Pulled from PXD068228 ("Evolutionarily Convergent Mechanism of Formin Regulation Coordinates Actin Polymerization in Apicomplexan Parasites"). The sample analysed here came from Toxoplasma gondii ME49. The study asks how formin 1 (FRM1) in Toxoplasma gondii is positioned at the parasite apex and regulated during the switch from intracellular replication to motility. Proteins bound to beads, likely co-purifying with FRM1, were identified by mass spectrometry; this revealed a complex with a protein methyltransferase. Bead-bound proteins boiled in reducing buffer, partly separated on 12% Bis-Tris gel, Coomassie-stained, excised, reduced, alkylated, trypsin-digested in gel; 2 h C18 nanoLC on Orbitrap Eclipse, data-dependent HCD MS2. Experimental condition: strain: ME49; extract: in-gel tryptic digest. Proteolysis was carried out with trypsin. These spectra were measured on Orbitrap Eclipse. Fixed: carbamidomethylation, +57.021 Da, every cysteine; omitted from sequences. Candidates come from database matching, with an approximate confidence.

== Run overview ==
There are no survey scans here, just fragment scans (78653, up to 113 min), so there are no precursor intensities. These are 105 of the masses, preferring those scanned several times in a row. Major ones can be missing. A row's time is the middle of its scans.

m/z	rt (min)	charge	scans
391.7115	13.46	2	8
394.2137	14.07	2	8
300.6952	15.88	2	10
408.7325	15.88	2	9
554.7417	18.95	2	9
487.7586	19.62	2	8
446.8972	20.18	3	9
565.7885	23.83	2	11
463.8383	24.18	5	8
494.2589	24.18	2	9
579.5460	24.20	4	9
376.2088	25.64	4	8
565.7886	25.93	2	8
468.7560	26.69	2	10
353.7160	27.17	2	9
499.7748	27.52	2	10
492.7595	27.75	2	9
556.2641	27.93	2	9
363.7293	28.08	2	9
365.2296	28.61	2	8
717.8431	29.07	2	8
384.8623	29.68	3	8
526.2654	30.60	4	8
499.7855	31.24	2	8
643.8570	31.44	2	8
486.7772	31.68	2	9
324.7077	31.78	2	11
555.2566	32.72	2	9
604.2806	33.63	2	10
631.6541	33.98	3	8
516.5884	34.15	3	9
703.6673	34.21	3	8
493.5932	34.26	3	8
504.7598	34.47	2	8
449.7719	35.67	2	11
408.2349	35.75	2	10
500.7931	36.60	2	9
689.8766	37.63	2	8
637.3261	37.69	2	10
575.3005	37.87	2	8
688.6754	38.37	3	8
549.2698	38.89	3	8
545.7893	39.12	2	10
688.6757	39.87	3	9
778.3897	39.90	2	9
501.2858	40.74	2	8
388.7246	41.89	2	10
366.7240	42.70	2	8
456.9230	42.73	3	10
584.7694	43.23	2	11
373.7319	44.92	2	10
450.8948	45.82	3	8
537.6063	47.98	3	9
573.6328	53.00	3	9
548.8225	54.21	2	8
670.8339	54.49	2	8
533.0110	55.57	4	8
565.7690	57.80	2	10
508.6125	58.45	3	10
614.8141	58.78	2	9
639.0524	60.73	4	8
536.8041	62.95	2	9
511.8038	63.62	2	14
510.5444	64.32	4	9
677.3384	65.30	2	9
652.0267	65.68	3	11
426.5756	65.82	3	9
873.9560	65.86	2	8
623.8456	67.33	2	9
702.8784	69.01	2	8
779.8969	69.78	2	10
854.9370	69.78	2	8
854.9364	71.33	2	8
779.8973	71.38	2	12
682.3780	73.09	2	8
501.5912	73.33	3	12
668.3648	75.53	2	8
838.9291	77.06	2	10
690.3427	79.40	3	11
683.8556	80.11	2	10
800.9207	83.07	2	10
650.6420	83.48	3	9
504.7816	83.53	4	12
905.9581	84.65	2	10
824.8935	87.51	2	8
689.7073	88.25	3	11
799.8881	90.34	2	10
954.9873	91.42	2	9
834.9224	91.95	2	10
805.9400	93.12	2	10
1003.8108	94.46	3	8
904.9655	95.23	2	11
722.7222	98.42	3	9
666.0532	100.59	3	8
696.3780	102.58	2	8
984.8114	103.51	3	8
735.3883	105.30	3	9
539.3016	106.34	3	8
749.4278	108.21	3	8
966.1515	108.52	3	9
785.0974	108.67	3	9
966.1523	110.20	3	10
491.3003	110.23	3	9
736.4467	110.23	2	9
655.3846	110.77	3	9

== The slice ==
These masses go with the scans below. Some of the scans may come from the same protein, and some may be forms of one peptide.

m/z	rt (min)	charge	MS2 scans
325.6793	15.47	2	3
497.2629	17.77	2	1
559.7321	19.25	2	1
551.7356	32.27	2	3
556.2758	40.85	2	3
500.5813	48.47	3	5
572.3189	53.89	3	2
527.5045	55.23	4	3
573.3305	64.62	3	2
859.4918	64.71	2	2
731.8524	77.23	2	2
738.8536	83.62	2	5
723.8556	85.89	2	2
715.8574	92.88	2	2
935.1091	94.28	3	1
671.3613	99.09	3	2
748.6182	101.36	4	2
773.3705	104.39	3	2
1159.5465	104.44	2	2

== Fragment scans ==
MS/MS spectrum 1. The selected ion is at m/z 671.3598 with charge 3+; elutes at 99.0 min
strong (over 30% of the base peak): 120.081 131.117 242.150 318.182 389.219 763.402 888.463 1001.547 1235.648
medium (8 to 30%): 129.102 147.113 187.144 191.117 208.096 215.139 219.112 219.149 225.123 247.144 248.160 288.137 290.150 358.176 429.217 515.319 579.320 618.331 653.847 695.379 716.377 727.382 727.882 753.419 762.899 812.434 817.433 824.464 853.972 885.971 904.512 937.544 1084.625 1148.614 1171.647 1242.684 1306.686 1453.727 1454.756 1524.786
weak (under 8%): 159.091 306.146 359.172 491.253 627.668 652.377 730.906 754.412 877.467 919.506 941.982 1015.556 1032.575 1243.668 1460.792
Fragment assignments: 120.08 [immonium F]; 129.10 [y1-H2O]; 147.11 [y1]; 187.14 [int. IT-CO]; 191.12 [int. AF-CO]; 215.14 [int. IT]; 219.11 [int. AF]; 219.15 [int. FV-CO]; 225.12 [b2-NH3]; 242.15 [b2]; 247.14 [int. FV]; 248.16 [y2]; 288.14 [int. FAS-H2O]; 290.15 [int. AFA]; 306.15 [int. FAS]; 318.18 [int. FVA]; 389.22 [b3]; 515.32 [y5-CH4SO]; 579.32 [y5]; 618.33 [y11 2+]; 652.38 [y6-CH4SO]; 653.85 [y12 2+]; 695.38 [y13-CH4SO 2+]; 716.38 [y6]; 727.38 [y13 2+]; 727.88 [y13 2+ M+1]; 762.90 [y14 2+]; 763.40 [y14 2+ M+1]; 812.43 [y15 2+]; 817.43 [y7]; 824.46 [y8-CH4SO]; 853.97 [y16-CH4SO 2+]; 885.97 [y16 2+]; 888.46 [y8]; 937.54 [y9-CH4SO]; 1001.55 [y9]; 1084.63 [y10-CH4SO]; 1148.61 [y10]; 1171.65 [y11-CH4SO]; 1235.65 [y11]; 1242.68 [y12-CH4SO]; 1306.69 [y12]; 1460.79 [y14-CH4SO]; 1524.79 [y14]
Possible identities:
  LQFVAFASFIATHM(+15.99)AITK, probability 0.99
Source protein: Uncharacterized protein (TGME49_282180, A0A125YV77)

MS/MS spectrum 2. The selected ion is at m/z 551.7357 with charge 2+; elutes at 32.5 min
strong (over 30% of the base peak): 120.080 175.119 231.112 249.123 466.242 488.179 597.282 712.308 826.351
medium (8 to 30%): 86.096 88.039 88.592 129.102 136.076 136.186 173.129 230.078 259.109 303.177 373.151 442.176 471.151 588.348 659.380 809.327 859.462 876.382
Fragment assignments: 88.04 [immonium D]; 120.08 [immonium F]; 136.08 [immonium Y]; 175.12 [y1]; 230.08 [int. ND]; 249.12 [a2]; 259.11 [b2-H2O]; 303.18 [y2]; 373.15 [b3-H2O]; 466.24 [y3]; 488.18 [b4-H2O]; 597.28 [y4]; 712.31 [y5]; 809.33 [y6-NH3]; 826.35 [y6]
Possible identities:
  EFNDMYQR, probability 0.99
Source protein: Uncharacterized protein (TGME49_282180, A0A125YV77)

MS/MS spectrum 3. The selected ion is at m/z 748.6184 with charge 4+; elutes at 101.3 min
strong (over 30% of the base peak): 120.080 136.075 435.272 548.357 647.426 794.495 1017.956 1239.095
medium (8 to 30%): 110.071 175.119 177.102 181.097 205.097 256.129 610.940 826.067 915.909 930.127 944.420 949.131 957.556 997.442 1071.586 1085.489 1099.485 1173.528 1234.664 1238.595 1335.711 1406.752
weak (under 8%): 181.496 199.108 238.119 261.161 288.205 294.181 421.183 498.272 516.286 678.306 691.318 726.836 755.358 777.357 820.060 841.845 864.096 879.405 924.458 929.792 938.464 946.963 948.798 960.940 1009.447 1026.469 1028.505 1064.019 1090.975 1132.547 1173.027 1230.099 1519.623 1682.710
Fragment assignments: 110.07 [immonium H]; 120.08 [immonium F]; 136.08 [immonium Y]; 175.12 [y1]; 177.10 [a2]; 181.10 [int. PT-H2O]; 199.11 [int. PT]; 205.10 [b2]; 238.12 [int. GPT-H2O]; 256.13 [int. GPT]; 261.16 [int. LF]; 288.21 [y2]; 421.18 [int. PDHA]; 435.27 [y3]; 498.27 [b5-H2O]; 516.29 [b5]; 548.36 [y4]; 647.43 [y5]; 794.50 [y6]; 826.07 [y20 3+]; 879.41 [b16 2+]; 929.79 [y23 3+]; 930.13 [y23 3+ M+1]; 938.46 [y15-NH3 2+]; 946.96 [y15 2+]; 948.80 [y24 3+]; 949.13 [y24 3+ M+1]; 957.56 [y7]; 960.94 [b17 2+]; 1009.45 [b18-NH3 2+]; 1017.96 [b18 2+]; 1028.51 [y16 2+]; 1064.02 [y17 2+]; 1090.98 [b19-NH3 2+]; 1099.49 [b19 2+]; 1132.55 [y18 2+]; 1173.03 [b20 2+]; 1173.53 [b20 2+ M+1]; 1234.66 [y9]; 1238.60 [y20 2+]; 1239.10 [y20 2+ M+1]; 1335.71 [y10]; 1406.75 [y11]
Possible identities:
  FGPTLPDHAYYGEHATYNYFVLFIR, probability 0.99
Source protein: Uncharacterized protein (TGME49_282180, A0A125YV77)

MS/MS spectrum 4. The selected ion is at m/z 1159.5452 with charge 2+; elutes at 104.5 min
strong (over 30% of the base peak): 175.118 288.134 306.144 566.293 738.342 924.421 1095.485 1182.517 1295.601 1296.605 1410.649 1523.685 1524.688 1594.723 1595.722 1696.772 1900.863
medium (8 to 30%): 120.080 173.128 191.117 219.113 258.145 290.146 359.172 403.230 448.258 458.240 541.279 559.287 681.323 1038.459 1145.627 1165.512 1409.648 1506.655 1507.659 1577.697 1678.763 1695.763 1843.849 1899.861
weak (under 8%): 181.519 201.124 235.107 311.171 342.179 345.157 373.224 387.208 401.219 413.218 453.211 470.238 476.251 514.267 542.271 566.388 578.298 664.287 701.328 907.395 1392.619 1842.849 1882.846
Fragment assignments: 120.08 [immonium F]; 173.13 [int. SL-CO]; 175.12 [y1]; 191.12 [a2]; 201.12 [int. SL]; 219.11 [b2]; 235.11 [int. FS]; 258.15 [int. SLG]; 288.13 [b3-H2O]; 290.15 [y2]; 306.14 [b3]; 342.18 [int. NNL]; 401.22 [b4-H2O]; 403.23 [y3]; 448.26 [a5]; 458.24 [b5-H2O]; 476.25 [b5]; 566.29 [y4]; 664.29 [y5-NH3]; 681.32 [y5]; 738.34 [y6]; 907.40 [y7-NH3]; 924.42 [y7]; 1038.46 [y8]; 1095.49 [y9]; 1182.52 [y10]; 1295.60 [y11]; 1296.61 [y11 M+1]; 1392.62 [y12-NH3]; 1409.65 [y12]; 1410.65 [y12 M+1]; 1506.66 [y13-NH3]; 1507.66 [y13-NH3 M+1]; 1523.69 [y13]; 1524.69 [y13 M+1]; 1577.70 [y14-NH3]; 1594.72 [y14]; 1595.72 [y14 M+1]; 1695.76 [y15]; 1842.85 [y16]; 1882.85 [y17-NH3]; 1899.86 [y17]
Possible identities:
  AFSLGFTANNLSGNWGDYIDR, probability 0.99
Source protein: Uncharacterized protein (TGME49_282180, A0A125YV77)

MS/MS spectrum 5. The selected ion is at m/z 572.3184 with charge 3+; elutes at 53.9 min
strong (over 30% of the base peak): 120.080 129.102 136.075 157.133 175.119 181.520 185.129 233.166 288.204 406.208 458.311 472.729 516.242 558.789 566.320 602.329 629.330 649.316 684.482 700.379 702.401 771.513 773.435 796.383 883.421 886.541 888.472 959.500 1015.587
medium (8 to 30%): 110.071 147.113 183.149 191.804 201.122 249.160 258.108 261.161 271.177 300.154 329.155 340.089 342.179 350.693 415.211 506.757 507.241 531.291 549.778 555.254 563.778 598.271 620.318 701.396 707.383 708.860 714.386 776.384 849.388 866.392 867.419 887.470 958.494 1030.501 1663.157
Fragment assignments: 157.13 [a2]; 175.12 [y1]; 185.13 [b2]; 258.11 [int. EAG]; 271.18 [y2-NH3]; 288.20 [y2]; 300.15 [b5-H2O 2+]; 458.31 [y4]; 566.32 [prec-H2O 3+]; 620.32 [b11-H2O 2+]; 629.33 [b11 2+]; 714.39 [b13 2+]
Possible identities:
  LAM(+15.99)REVEAGRQAVLR, probability 0.30
Source protein: T-complex protein 10 C-terminus protein (TGME49_258710, S8GC27), if the peptide is right
Likely also present: ALADAVAAGDLR/2 at m/z 571.81, with 531.29 [y5]; 602.33 [y6]; 701.40 [y7]; 958.49 [y10]

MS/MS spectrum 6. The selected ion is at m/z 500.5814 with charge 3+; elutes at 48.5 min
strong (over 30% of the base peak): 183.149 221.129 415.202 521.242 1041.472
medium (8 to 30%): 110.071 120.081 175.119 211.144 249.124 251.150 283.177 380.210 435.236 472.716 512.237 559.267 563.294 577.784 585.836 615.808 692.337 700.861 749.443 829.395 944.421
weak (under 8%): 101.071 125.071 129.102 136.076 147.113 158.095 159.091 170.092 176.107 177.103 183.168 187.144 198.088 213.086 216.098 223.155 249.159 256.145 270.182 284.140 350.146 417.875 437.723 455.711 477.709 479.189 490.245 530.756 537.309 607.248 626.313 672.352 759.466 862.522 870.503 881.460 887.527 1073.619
Fragment assignments: 101.07 [immonium Q]; 110.07 [immonium H]; 120.08 [immonium F]; 136.08 [immonium Y]; 158.10 [y1-NH3]; 175.12 [y1]; 183.15 [int. PI-CO]; 211.14 [int. PI]; 213.09 [int. PD]; 221.13 [a2]; 249.12 [b2]; 350.15 [int. PDH]; 415.20 [y6 2+]; 417.88 [y10 3+]; 435.24 [y3]; 472.72 [y7 2+]; 479.19 [int. PDHE]; 512.24 [y8-H2O 2+]; 521.24 [y8 2+]; 563.29 [y4]; 577.78 [y9 2+]; 607.25 [int. PDHEQ]; 626.31 [y10 2+]; 692.34 [y5]; 829.40 [y6]; 944.42 [y7]; 1041.47 [y8]
Possible identities:
  TFPIPDHEQPYR, probability 0.99
Source protein: Uncharacterized protein (TGME49_282180, A0A125YV77)

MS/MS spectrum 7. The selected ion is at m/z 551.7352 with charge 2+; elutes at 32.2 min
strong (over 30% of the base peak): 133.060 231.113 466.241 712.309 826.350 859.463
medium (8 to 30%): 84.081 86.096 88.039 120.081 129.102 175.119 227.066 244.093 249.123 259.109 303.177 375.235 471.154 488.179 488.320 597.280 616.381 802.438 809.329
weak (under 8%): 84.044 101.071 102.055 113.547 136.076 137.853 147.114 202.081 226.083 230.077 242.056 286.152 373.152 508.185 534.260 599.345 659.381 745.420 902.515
Same precursor as scan 2 and at about the same time. The peaks in common include scan 2's y1, y2, y3, y4, y5 and y6.
Fragment assignments: 84.04 [immonium E-H2O]; 88.04 [immonium D]; 101.07 [immonium Q]; 102.06 [a1]; 120.08 [immonium F]; 136.08 [immonium Y]; 175.12 [y1]; 202.08 [int. ND-CO]; 230.08 [int. ND]; 249.12 [a2]; 259.11 [b2-H2O]; 286.15 [y2-NH3]; 303.18 [y2]; 373.15 [b3-H2O]; 466.24 [y3]; 488.18 [b4-H2O]; 508.19 [int. FNDM]; 597.28 [y4]; 712.31 [y5]; 809.33 [y6-NH3]; 826.35 [y6]
Possible identities:
  EFNDMYQR, probability 0.99
Source protein: Uncharacterized protein (TGME49_282180, A0A125YV77)
Likely also present: DQGGEQLSLR/2 at m/z 551.78, with 244.09 [b2]; 375.24 [y3]; 488.32 [y4]; 616.38 [y5]; 745.42 [y6]; 802.44 [y7]; 859.46 [y8]

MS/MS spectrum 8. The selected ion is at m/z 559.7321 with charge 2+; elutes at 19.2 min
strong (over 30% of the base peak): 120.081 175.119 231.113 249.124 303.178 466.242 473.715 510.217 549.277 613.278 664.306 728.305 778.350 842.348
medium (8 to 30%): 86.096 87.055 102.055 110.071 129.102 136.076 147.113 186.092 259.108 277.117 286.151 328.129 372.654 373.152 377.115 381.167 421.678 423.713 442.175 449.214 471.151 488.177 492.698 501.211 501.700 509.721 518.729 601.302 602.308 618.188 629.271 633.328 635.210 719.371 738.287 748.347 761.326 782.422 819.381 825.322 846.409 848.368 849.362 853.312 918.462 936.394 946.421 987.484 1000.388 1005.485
Against scan 2, the neutral mass is about 15.99 Da heavier. Shared peaks include scan 2's y1, y2 and y3. Shifted by that mass: scan 2's y4 to 613.28, y5 to 728.31, y6 to 842.35.
Fragment assignments: 87.06 [immonium N]; 102.06 [a1]; 120.08 [immonium F]; 136.08 [immonium Y]; 175.12 [y1]; 249.12 [a2]; 259.11 [b2-H2O]; 277.12 [b2]; 286.15 [y2-NH3]; 303.18 [y2]; 373.15 [b3-H2O]; 377.12 [int. NDM(+15.99)]; 421.68 [y6 2+]; 449.21 [y3-NH3]; 466.24 [y3]; 488.18 [b4-H2O]; 549.28 [y4-CH4SO]; 613.28 [y4]; 635.21 [b5-H2O]; 664.31 [y5-CH4SO]; 728.31 [y5]; 778.35 [y6-CH4SO]; 825.32 [y6-NH3]; 842.35 [y6]
Possible identities:
  EFNDM(+15.99)YQR, probability 0.99
Source protein: Uncharacterized protein (TGME49_282180, A0A125YV77)

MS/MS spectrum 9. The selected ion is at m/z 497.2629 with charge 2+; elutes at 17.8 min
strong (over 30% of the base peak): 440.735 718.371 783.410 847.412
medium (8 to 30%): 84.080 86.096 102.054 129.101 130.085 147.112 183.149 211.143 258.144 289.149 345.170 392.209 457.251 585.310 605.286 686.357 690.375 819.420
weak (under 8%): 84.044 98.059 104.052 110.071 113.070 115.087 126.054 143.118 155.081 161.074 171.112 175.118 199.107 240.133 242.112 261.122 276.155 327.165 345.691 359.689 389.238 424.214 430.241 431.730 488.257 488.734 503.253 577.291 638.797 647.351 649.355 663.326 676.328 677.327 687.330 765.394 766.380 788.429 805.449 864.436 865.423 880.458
Fragment assignments: 84.04 [immonium E-H2O]; 84.08 [immonium K-NH3]; 86.10 [immonium L/I]; 102.05 [immonium E]; 104.05 [immonium M]; 129.10 [y1-H2O]; 130.09 [y1-NH3]; 147.11 [y1]; 161.07 [a2]; 258.14 [y2-H2O]; 276.16 [y2]; 345.17 [b3]; 359.69 [b6 2+]; 389.24 [y3]; 424.21 [b7 2+]; 488.26 [prec-H2O 2+]; 503.25 [int. PYLE]; 577.29 [a5]; 605.29 [b5]; 649.36 [y5]; 690.38 [a6]; 718.37 [b6]; 788.43 [y6-NH3]; 805.45 [y6]; 819.42 [a7]; 847.41 [b7]
Possible identities:
  GMRPYLEK, probability 0.99
Source protein: Uncharacterized protein (TGME49_282180, A0A125YV77)
Likely also present: LPPTGAPAGGR/2 at m/z 497.28, with 175.12 [y1]; 211.14 [b2]; 457.25 [y5]; 585.31 [y7]; 686.36 [y8]; 783.41 [y9]; 880.46 [y10]

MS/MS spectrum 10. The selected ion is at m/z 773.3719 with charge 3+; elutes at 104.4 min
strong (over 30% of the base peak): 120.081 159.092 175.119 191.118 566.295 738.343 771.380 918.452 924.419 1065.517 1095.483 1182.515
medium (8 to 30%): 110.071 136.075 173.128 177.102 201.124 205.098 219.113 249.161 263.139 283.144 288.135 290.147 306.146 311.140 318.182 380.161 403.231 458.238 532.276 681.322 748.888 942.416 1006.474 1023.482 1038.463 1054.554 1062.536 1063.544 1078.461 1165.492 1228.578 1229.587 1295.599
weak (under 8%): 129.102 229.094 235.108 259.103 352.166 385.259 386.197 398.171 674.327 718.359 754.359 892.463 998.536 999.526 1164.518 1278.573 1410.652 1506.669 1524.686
Same neutral mass as scan 4, in a different charge state and at about the same time. The peaks in common include scan 4's y4, y5, y6, y7, y8, y9, y10 and y11.
Fragment assignments: 120.08 [immonium F]; 136.08 [immonium Y]; 159.09 [immonium W]; 173.13 [int. SL-CO]; 175.12 [y1]; 177.10 [int. GF-CO]; 191.12 [a2]; 201.12 [int. SL]; 205.10 [int. GF]; 219.11 [b2]; 229.09 [int. NN]; 235.11 [int. FS]; 259.10 [int. SGN]; 288.14 [b3-H2O]; 290.15 [y2]; 306.15 [b3]; 318.18 [int. LGF]; 403.23 [y3]; 458.24 [b5-H2O]; 566.30 [y4]; 681.32 [y5]; 738.34 [y6]; 924.42 [y7]; 1006.47 [b10-NH3]; 1023.48 [b10]; 1038.46 [y8]; 1078.46 [y9-NH3]; 1095.48 [y9]; 1164.52 [y10-H2O]; 1165.49 [y10-NH3]; 1182.52 [y10]; 1278.57 [y11-NH3]; 1295.60 [y11]; 1506.67 [y13-NH3]
Possible identities:
  AFSLGFTANNLSGNWGDYIDR, probability 0.90
Source protein: Uncharacterized protein (TGME49_282180, A0A125YV77)

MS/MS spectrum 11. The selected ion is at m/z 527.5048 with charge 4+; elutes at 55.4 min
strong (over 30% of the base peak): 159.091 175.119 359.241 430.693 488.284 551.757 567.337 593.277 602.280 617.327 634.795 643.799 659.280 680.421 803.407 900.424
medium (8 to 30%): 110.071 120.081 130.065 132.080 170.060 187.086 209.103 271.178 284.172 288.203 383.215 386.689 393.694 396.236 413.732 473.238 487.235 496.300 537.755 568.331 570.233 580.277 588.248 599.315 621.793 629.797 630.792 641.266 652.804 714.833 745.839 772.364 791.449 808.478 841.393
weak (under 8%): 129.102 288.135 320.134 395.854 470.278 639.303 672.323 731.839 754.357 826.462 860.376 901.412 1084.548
Fragment assignments: 110.07 [immonium H]; 159.09 [immonium W]; 175.12 [y1]; 209.10 [b2]; 271.18 [y2-NH3]; 288.14 [int. TW]; 288.20 [y2]; 320.13 [b3-H2O]; 359.24 [y3]; 393.69 [y6-NH3 2+]; 430.69 [b7 2+]; 470.28 [y4-H2O]; 487.24 [b8 2+]; 488.28 [y4]; 551.76 [b9 2+]; 593.28 [b10-H2O 2+]; 599.32 [y5-H2O]; 602.28 [b10 2+]; 617.33 [y5]; 643.80 [b11-H2O 2+]; 652.80 [b11 2+]; 745.84 [b12 2+]; 803.41 [y6]; 860.38 [b7]
Possible identities:
  HAEHRNDLETTWEEALR, probability 0.99
Source protein: Uncharacterized protein (TGME49_282180, A0A125YV77)
Likely also present: HGYETALQLAIHAR/3 at m/z 527.28, with 383.22 [y3]; 496.30 [y4]; 567.34 [y5]; 659.28 [b6]; 680.42 [y6]; 772.36 [b7]; 808.48 [y7]; 900.42 [b8]; 1084.55 [b10]

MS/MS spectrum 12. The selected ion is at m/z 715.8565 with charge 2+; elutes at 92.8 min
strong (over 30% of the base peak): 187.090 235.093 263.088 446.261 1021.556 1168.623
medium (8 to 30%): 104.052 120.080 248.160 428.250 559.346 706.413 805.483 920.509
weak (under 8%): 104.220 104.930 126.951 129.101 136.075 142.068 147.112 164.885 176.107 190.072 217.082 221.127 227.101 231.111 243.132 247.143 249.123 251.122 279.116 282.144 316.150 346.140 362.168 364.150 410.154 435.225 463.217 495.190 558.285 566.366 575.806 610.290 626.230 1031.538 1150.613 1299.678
Fragment assignments: 104.05 [immonium M]; 120.08 [immonium F]; 129.10 [y1-H2O]; 147.11 [y1]; 217.08 [int. TD]; 221.13 [int. FT-CO]; 231.11 [int. FT-H2O]; 235.09 [a2]; 247.14 [int. VF]; 248.16 [y2]; 249.12 [int. FT]; 251.12 [int. MF-CO]; 263.09 [b2]; 279.12 [int. MF]; 316.15 [int. TDV]; 346.14 [int. FTD-H2O]; 362.17 [int. DVF]; 364.15 [int. FTD]; 410.15 [b3]; 428.25 [y4-H2O]; 446.26 [y4]; 463.22 [int. FTDV]; 495.19 [int. MFTD]; 559.35 [y5]; 575.81 [y10-H2O 2+]; 626.23 [b5]; 706.41 [y6]; 805.48 [y7]; 920.51 [y8]; 1021.56 [y9]; 1150.61 [y10-H2O]; 1168.62 [y10]
Possible identities:
  MMFTDVFIPTTK, probability 0.99
Source protein: Uncharacterized protein (TGME49_282180, A0A125YV77)

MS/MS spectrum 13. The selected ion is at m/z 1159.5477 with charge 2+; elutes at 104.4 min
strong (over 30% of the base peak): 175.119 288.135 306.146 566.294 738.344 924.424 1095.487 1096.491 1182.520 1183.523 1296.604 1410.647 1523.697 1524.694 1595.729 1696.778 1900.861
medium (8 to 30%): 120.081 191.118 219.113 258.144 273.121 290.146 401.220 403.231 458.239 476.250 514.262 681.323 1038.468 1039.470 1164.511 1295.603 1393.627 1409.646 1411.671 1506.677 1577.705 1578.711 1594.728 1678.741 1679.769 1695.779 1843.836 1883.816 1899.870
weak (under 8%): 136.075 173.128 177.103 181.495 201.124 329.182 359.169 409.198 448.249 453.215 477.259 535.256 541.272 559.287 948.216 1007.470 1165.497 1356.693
The same precursor as scan 4 and at about the same time. The peaks in common include scan 4's y9, y10, y11, y12, y13, y14, y15 and y17.
Fragment assignments: 120.08 [immonium F]; 136.08 [immonium Y]; 173.13 [int. SL-CO]; 175.12 [y1]; 191.12 [a2]; 201.12 [int. SL]; 219.11 [b2]; 258.14 [int. SLG]; 273.12 [y2-NH3]; 288.14 [b3-H2O]; 290.15 [y2]; 306.15 [b3]; 401.22 [b4-H2O]; 403.23 [y3]; 458.24 [b5-H2O]; 476.25 [b5]; 566.29 [y4]; 681.32 [y5]; 738.34 [y6]; 924.42 [y7]; 1038.47 [y8]; 1095.49 [y9]; 1096.49 [y9 M+1]; 1164.51 [y10-H2O]; 1165.50 [y10-NH3]; 1182.52 [y10]; 1183.52 [y10 M+1]; 1295.60 [y11]; 1296.60 [y11 M+1]; 1409.65 [y12]; 1410.65 [y12 M+1]; 1506.68 [y13-NH3]; 1523.70 [y13]; 1577.71 [y14-NH3]; 1578.71 [y14-NH3 M+1]; 1594.73 [y14]; 1678.74 [y15-NH3]; 1695.78 [y15]; 1899.87 [y17]
Possible identities:
  AFSLGFTANNLSGNWGDYIDR, probability 0.99
Source protein: Uncharacterized protein (TGME49_282180, A0A125YV77)

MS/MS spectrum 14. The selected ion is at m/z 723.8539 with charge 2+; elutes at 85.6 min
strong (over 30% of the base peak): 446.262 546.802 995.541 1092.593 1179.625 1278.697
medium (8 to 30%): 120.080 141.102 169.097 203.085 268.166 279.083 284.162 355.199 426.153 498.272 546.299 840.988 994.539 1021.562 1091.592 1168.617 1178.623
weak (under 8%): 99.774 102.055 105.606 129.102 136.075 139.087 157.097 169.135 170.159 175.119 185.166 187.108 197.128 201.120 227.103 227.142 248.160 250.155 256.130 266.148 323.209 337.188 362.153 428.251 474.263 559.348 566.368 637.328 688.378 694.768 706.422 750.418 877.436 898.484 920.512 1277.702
Compared with scan 12, the neutral mass is about 15.99 Da heavier. Shared peaks include scan 12's y2, y4, y5, y6, y8, y9 and y10. Shifted by that mass: scan 12's b2 to 279.08, b3 to 426.15.
Fragment assignments: 120.08 [immonium F]; 129.10 [y1-H2O]; 248.16 [y2]; 279.08 [b2]; 362.15 [b3-CH4SO]; 426.15 [b3]; 428.25 [y4-H2O]; 446.26 [y4]; 559.35 [y5]; 706.42 [y6]; 920.51 [y8]; 1021.56 [y9]; 1168.62 [y10]
Possible identities:
  M(+15.99)MFTDVFIPTTK, probability 0.60
  MM(+15.99)FTDVFIPTTK, probability 0.40
The peaks do not settle the modification site.
Source protein: Uncharacterized protein (TGME49_282180, A0A125YV77)
Likely also present: APVSPPFLYGLER/2 at m/z 723.39, with 169.10 [b2]; 175.12 [y1]; 268.17 [b3]; 355.20 [b4]; 750.42 [y6]; 994.54 [y8]; 1091.59 [y9]; 1178.62 [y10]; 1277.70 [y11]

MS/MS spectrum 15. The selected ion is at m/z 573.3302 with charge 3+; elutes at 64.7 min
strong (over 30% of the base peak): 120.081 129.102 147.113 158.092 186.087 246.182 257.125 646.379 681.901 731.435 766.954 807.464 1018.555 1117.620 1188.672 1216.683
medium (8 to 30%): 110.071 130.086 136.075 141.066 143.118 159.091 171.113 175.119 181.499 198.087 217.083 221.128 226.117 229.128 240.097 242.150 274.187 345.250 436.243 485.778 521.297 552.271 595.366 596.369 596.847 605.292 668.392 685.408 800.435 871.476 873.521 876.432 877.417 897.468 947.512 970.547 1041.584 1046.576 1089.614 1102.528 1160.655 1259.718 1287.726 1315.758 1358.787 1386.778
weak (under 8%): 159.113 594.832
Fragment assignments: 120.08 [immonium F]; 129.10 [y1-H2O]; 130.09 [y1-NH3]; 136.08 [immonium Y]; 143.12 [int. AV-CO]; 147.11 [y1]; 158.09 [a2]; 171.11 [int. AV]; 186.09 [b2]; 229.13 [a3]; 240.10 [b3-NH3]; 242.15 [int. AAV]; 246.18 [y2]; 257.13 [b3]; 345.25 [y3]; 521.30 [b10 2+]; 596.85 [y10 2+]; 646.38 [y11 2+]; 681.90 [y12 2+]; 731.44 [y13 2+]; 766.95 [y14 2+]; 873.52 [y8]; 1041.58 [b10]
Possible identities:
  NAAVAVYRPVNAFVVK, probability 0.99
Source protein: Uncharacterized protein (TGME49_282180, A0A125YV77)

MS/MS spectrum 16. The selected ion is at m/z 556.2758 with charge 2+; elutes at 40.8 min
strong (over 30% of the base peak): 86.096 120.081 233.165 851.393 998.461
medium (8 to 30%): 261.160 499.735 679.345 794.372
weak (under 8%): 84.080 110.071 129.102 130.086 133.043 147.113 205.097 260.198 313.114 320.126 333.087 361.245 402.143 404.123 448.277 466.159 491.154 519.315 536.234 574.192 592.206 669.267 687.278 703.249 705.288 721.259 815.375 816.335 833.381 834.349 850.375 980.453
Fragment assignments: 84.08 [immonium K-NH3]; 86.10 [immonium L/I]; 120.08 [immonium F]; 129.10 [y1-H2O]; 130.09 [y1-NH3]; 133.04 [immonium C(cam)]; 147.11 [y1]; 205.10 [int. FG]; 233.17 [a2]; 260.20 [y2]; 261.16 [b2]; 320.13 [int. FGD]; 333.09 [int. GDC]; 361.25 [y3]; 404.12 [int. GDCA]; 448.28 [y4]; 499.74 [y9 2+]; 519.32 [y5]; 679.35 [y6]; 794.37 [y7]; 833.38 [y8-H2O]; 834.35 [b8-H2O]; 851.39 [y8]; 980.45 [y9-H2O]; 998.46 [y9]
Possible identities:
  IFGDCASTIK, probability 0.99
Source protein: Uncharacterized protein (TGME49_282180, A0A125YV77)

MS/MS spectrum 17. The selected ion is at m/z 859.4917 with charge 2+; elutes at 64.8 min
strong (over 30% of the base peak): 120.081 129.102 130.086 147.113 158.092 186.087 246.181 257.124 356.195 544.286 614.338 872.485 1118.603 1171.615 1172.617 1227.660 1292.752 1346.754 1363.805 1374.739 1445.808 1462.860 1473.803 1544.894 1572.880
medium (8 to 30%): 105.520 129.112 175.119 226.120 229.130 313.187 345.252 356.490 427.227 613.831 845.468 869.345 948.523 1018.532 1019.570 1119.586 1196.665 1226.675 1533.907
The same neutral mass as scan 15, at another charge and at about the same time. Shared peaks include scan 15's b2, b3, y1, y2 and y3.
Fragment assignments: 120.08 [immonium F]; 129.10 [y1-H2O]; 129.11 [immonium R]; 130.09 [y1-NH3]; 147.11 [y1]; 158.09 [a2]; 186.09 [b2]; 229.13 [a3]; 246.18 [y2]; 257.12 [b3]; 313.19 [int. AAVA]; 345.25 [y3]; 356.20 [b4]; 427.23 [b5]; 613.83 [b12 2+]; 845.47 [b8]; 1226.68 [b12]
Possible identities:
  NAAVAVYRPVNAFVVK, probability 0.99
Source protein: Uncharacterized protein (TGME49_282180, A0A125YV77)

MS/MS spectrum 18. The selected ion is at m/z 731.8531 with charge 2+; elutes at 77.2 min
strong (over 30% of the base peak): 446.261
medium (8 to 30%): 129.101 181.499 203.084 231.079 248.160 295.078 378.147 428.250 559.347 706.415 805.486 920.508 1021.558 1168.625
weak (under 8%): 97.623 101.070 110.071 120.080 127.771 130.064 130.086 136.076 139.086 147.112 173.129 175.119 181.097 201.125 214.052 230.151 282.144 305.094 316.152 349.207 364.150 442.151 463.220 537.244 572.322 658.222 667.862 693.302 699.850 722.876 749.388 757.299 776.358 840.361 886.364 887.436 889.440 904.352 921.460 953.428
Relative to scan 12, the neutral mass is about 31.99 Da heavier. Recurring here: that scan's y2, y4, y5, y6, y7, y8, y9 and y10. Moved by the same mass: that scan's b2 to 295.08, b3 to 442.15, b5 to 658.22.
Fragment assignments: 120.08 [immonium F]; 129.10 [y1-H2O]; 130.09 [y1-NH3]; 147.11 [y1]; 230.15 [y2-H2O]; 231.08 [b2-CH4SO]; 248.16 [y2]; 295.08 [b2]; 316.15 [int. TDV]; 349.21 [y3]; 364.15 [int. FTD]; 378.15 [b3-CH4SO]; 428.25 [y4-H2O]; 442.15 [b3]; 446.26 [y4]; 463.22 [int. FTDV]; 559.35 [y5]; 658.22 [b5]; 699.85 [prec-CH4SO 2+]; 706.42 [y6]; 757.30 [b6]; 805.49 [y7]; 840.36 [b7-CH4SO]; 904.35 [b7]; 920.51 [y8]; 1021.56 [y9]; 1168.63 [y10]
Possible identities:
  M(+15.99)M(+15.99)FTDVFIPTTK, probability 0.99
Source protein: Uncharacterized protein (TGME49_282180, A0A125YV77)

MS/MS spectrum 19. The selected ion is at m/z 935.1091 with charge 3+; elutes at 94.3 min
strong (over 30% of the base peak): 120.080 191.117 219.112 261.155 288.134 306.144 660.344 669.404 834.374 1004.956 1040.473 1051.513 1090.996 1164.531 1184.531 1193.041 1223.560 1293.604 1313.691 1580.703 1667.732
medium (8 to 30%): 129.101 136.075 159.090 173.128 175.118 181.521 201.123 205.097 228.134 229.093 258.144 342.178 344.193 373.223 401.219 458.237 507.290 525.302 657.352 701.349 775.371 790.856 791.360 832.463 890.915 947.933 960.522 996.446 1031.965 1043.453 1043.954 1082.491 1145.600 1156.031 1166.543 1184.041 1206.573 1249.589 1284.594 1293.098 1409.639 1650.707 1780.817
Relative to scan 10, this peptide measures about 485.21 Da heavier. The peaks in common include scan 10's b2 and b3. Shifted by that mass: that scan's y1 to 660.34 (y5 here), y2 to 775.37 (y6 here), y4 to 1051.51 (y8 here), y5 to 1166.54 (y9 here), y6 to 1223.56 (y10 here).
Fragment assignments: 120.08 [immonium F]; 129.10 [y1-H2O]; 136.08 [immonium Y]; 159.09 [immonium W]; 173.13 [int. SL-CO]; 191.12 [a2]; 201.12 [int. SL]; 205.10 [int. GF]; 219.11 [b2]; 228.13 [int. NL]; 229.09 [int. NN]; 258.14 [int. SLG]; 261.16 [y2]; 288.13 [b3-H2O]; 306.14 [b3]; 342.18 [int. NNL]; 401.22 [b4-H2O]; 458.24 [b5-H2O]; 660.34 [y5]; 775.37 [y6]; 790.86 [y13 2+]; 791.36 [y13 2+ M+1]; 834.37 [y14 2+]; 890.92 [y15 2+]; 947.93 [y16 2+]; 996.45 [y17-NH3 2+]; 1004.96 [y17 2+]; 1031.97 [y18-NH3 2+]; 1040.47 [y18 2+]; 1051.51 [y8]; 1082.49 [y19-NH3 2+]; 1091.00 [y19 2+]; 1164.53 [y20 2+]; 1166.54 [y9]; 1184.04 [y21-H2O 2+]; 1184.53 [y21-NH3 2+]; 1193.04 [y21 2+]; 1206.57 [b12-NH3]; 1223.56 [y10]; 1249.59 [y22 2+]; 1284.59 [y23-NH3 2+]; 1293.10 [y23 2+]; 1293.60 [y23 2+ M+1]; 1409.64 [y11]; 1580.70 [y13]; 1650.71 [y14-NH3]; 1667.73 [y14]; 1780.82 [y15]
Possible identities:
  AFSLGFTANNLSGNWGDYIDRQDNK, probability 0.99
Source protein: Uncharacterized protein (TGME49_282180, A0A125YV77)

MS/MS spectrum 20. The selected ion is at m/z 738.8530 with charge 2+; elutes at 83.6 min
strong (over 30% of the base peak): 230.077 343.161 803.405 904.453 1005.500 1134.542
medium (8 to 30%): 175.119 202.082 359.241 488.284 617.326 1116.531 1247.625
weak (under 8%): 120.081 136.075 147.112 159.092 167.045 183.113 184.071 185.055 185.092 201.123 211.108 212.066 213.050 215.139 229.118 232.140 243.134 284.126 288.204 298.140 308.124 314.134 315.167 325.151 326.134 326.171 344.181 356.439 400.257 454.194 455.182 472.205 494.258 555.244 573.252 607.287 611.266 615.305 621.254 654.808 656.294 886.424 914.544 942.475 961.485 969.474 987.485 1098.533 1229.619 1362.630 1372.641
Relative to scan 11, this peptide measures about 630.30 Da lighter. Shared peaks include that scan's y1, y2, y3, y4, y5 and y6. Moved by the same mass: that scan's b7 to 230.08 (b2 here).
Fragment assignments: 159.09 [immonium W]; 175.12 [y1]; 201.12 [int. DL-CO]; 202.08 [a2]; 212.07 [b2-H2O]; 213.05 [b2-NH3]; 215.14 [int. LE-CO]; 229.12 [int. DL]; 230.08 [b2]; 243.13 [int. LE]; 288.20 [y2]; 315.17 [a3]; 325.15 [b3-H2O]; 326.13 [b3-NH3]; 326.17 [int. LET-H2O]; 343.16 [b3]; 344.18 [int. LET]; 359.24 [y3]; 454.19 [b4-H2O]; 455.18 [b4-NH3]; 472.21 [b4]; 488.28 [y4]; 555.24 [b5-H2O]; 573.25 [b5]; 617.33 [y5]; 656.29 [b6-H2O]; 803.41 [y6]; 904.45 [y7]; 987.49 [y8-H2O]; 1005.50 [y8]; 1116.53 [y9-H2O]; 1134.54 [y9]; 1229.62 [y10-H2O]; 1247.63 [y10]
Possible identities:
  NDLETTWEEALR, probability 0.99
Source protein: Uncharacterized protein (TGME49_282180, A0A125YV77)

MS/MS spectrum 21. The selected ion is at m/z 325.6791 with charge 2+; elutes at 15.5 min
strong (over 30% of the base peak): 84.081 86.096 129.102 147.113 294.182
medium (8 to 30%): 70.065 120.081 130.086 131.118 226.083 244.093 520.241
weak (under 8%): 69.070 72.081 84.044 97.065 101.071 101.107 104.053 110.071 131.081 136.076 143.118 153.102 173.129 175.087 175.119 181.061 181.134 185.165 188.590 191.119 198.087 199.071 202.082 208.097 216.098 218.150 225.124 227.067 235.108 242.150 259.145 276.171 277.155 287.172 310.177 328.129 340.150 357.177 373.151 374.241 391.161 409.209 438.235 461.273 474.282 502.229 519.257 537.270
Fragment assignments: no ion series assigned
Possible identities: not identified

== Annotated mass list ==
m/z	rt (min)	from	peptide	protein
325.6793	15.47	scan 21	unassigned	-
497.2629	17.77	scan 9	GMRPYLEK	Uncharacterized protein (A0A125YV77)
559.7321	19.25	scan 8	EFNDM(+15.99)YQR	Uncharacterized protein (A0A125YV77)
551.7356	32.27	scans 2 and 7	EFNDMYQR	Uncharacterized protein (A0A125YV77)
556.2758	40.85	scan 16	IFGDCASTIK	Uncharacterized protein (A0A125YV77)
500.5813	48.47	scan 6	TFPIPDHEQPYR	Uncharacterized protein (A0A125YV77)
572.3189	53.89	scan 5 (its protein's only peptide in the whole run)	LAM(+15.99)REVEAGRQAVLR (only a guess)	T-complex protein 10 C-terminus protein (S8GC27), if the peptide is right (rests on one peptide)
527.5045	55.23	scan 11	HAEHRNDLETTWEEALR	Uncharacterized protein (A0A125YV77)
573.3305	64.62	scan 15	NAAVAVYRPVNAFVVK	Uncharacterized protein (A0A125YV77)
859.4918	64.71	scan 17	NAAVAVYRPVNAFVVK	Uncharacterized protein (A0A125YV77)
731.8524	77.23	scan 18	M(+15.99)M(+15.99)FTDVFIPTTK	Uncharacterized protein (A0A125YV77)
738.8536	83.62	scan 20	NDLETTWEEALR	Uncharacterized protein (A0A125YV77)
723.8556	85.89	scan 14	M(+15.99)MFTDVFIPTTK (site uncertain)	Uncharacterized protein (A0A125YV77)
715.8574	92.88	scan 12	MMFTDVFIPTTK	Uncharacterized protein (A0A125YV77)
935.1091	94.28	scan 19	AFSLGFTANNLSGNWGDYIDRQDNK	Uncharacterized protein (A0A125YV77)
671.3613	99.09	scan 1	LQFVAFASFIATHM(+15.99)AITK	Uncharacterized protein (A0A125YV77)
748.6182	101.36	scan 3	FGPTLPDHAYYGEHATYNYFVLFIR	Uncharacterized protein (A0A125YV77)
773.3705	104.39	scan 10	AFSLGFTANNLSGNWGDYIDR	Uncharacterized protein (A0A125YV77)
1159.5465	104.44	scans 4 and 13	AFSLGFTANNLSGNWGDYIDR	Uncharacterized protein (A0A125YV77)

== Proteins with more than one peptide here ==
- Scans 1, 2, 3, 4, 6, 7, 8, 9, 10, 11, 12, 13, 14, 15, 16, 17, 18, 19 and 20: 12 peptides of Uncharacterized protein (TGME49_282180, A0A125YV77). These scans cover residues 53-111, 118-143, 179-195, 254-290 and 299-310 of its 310 residues.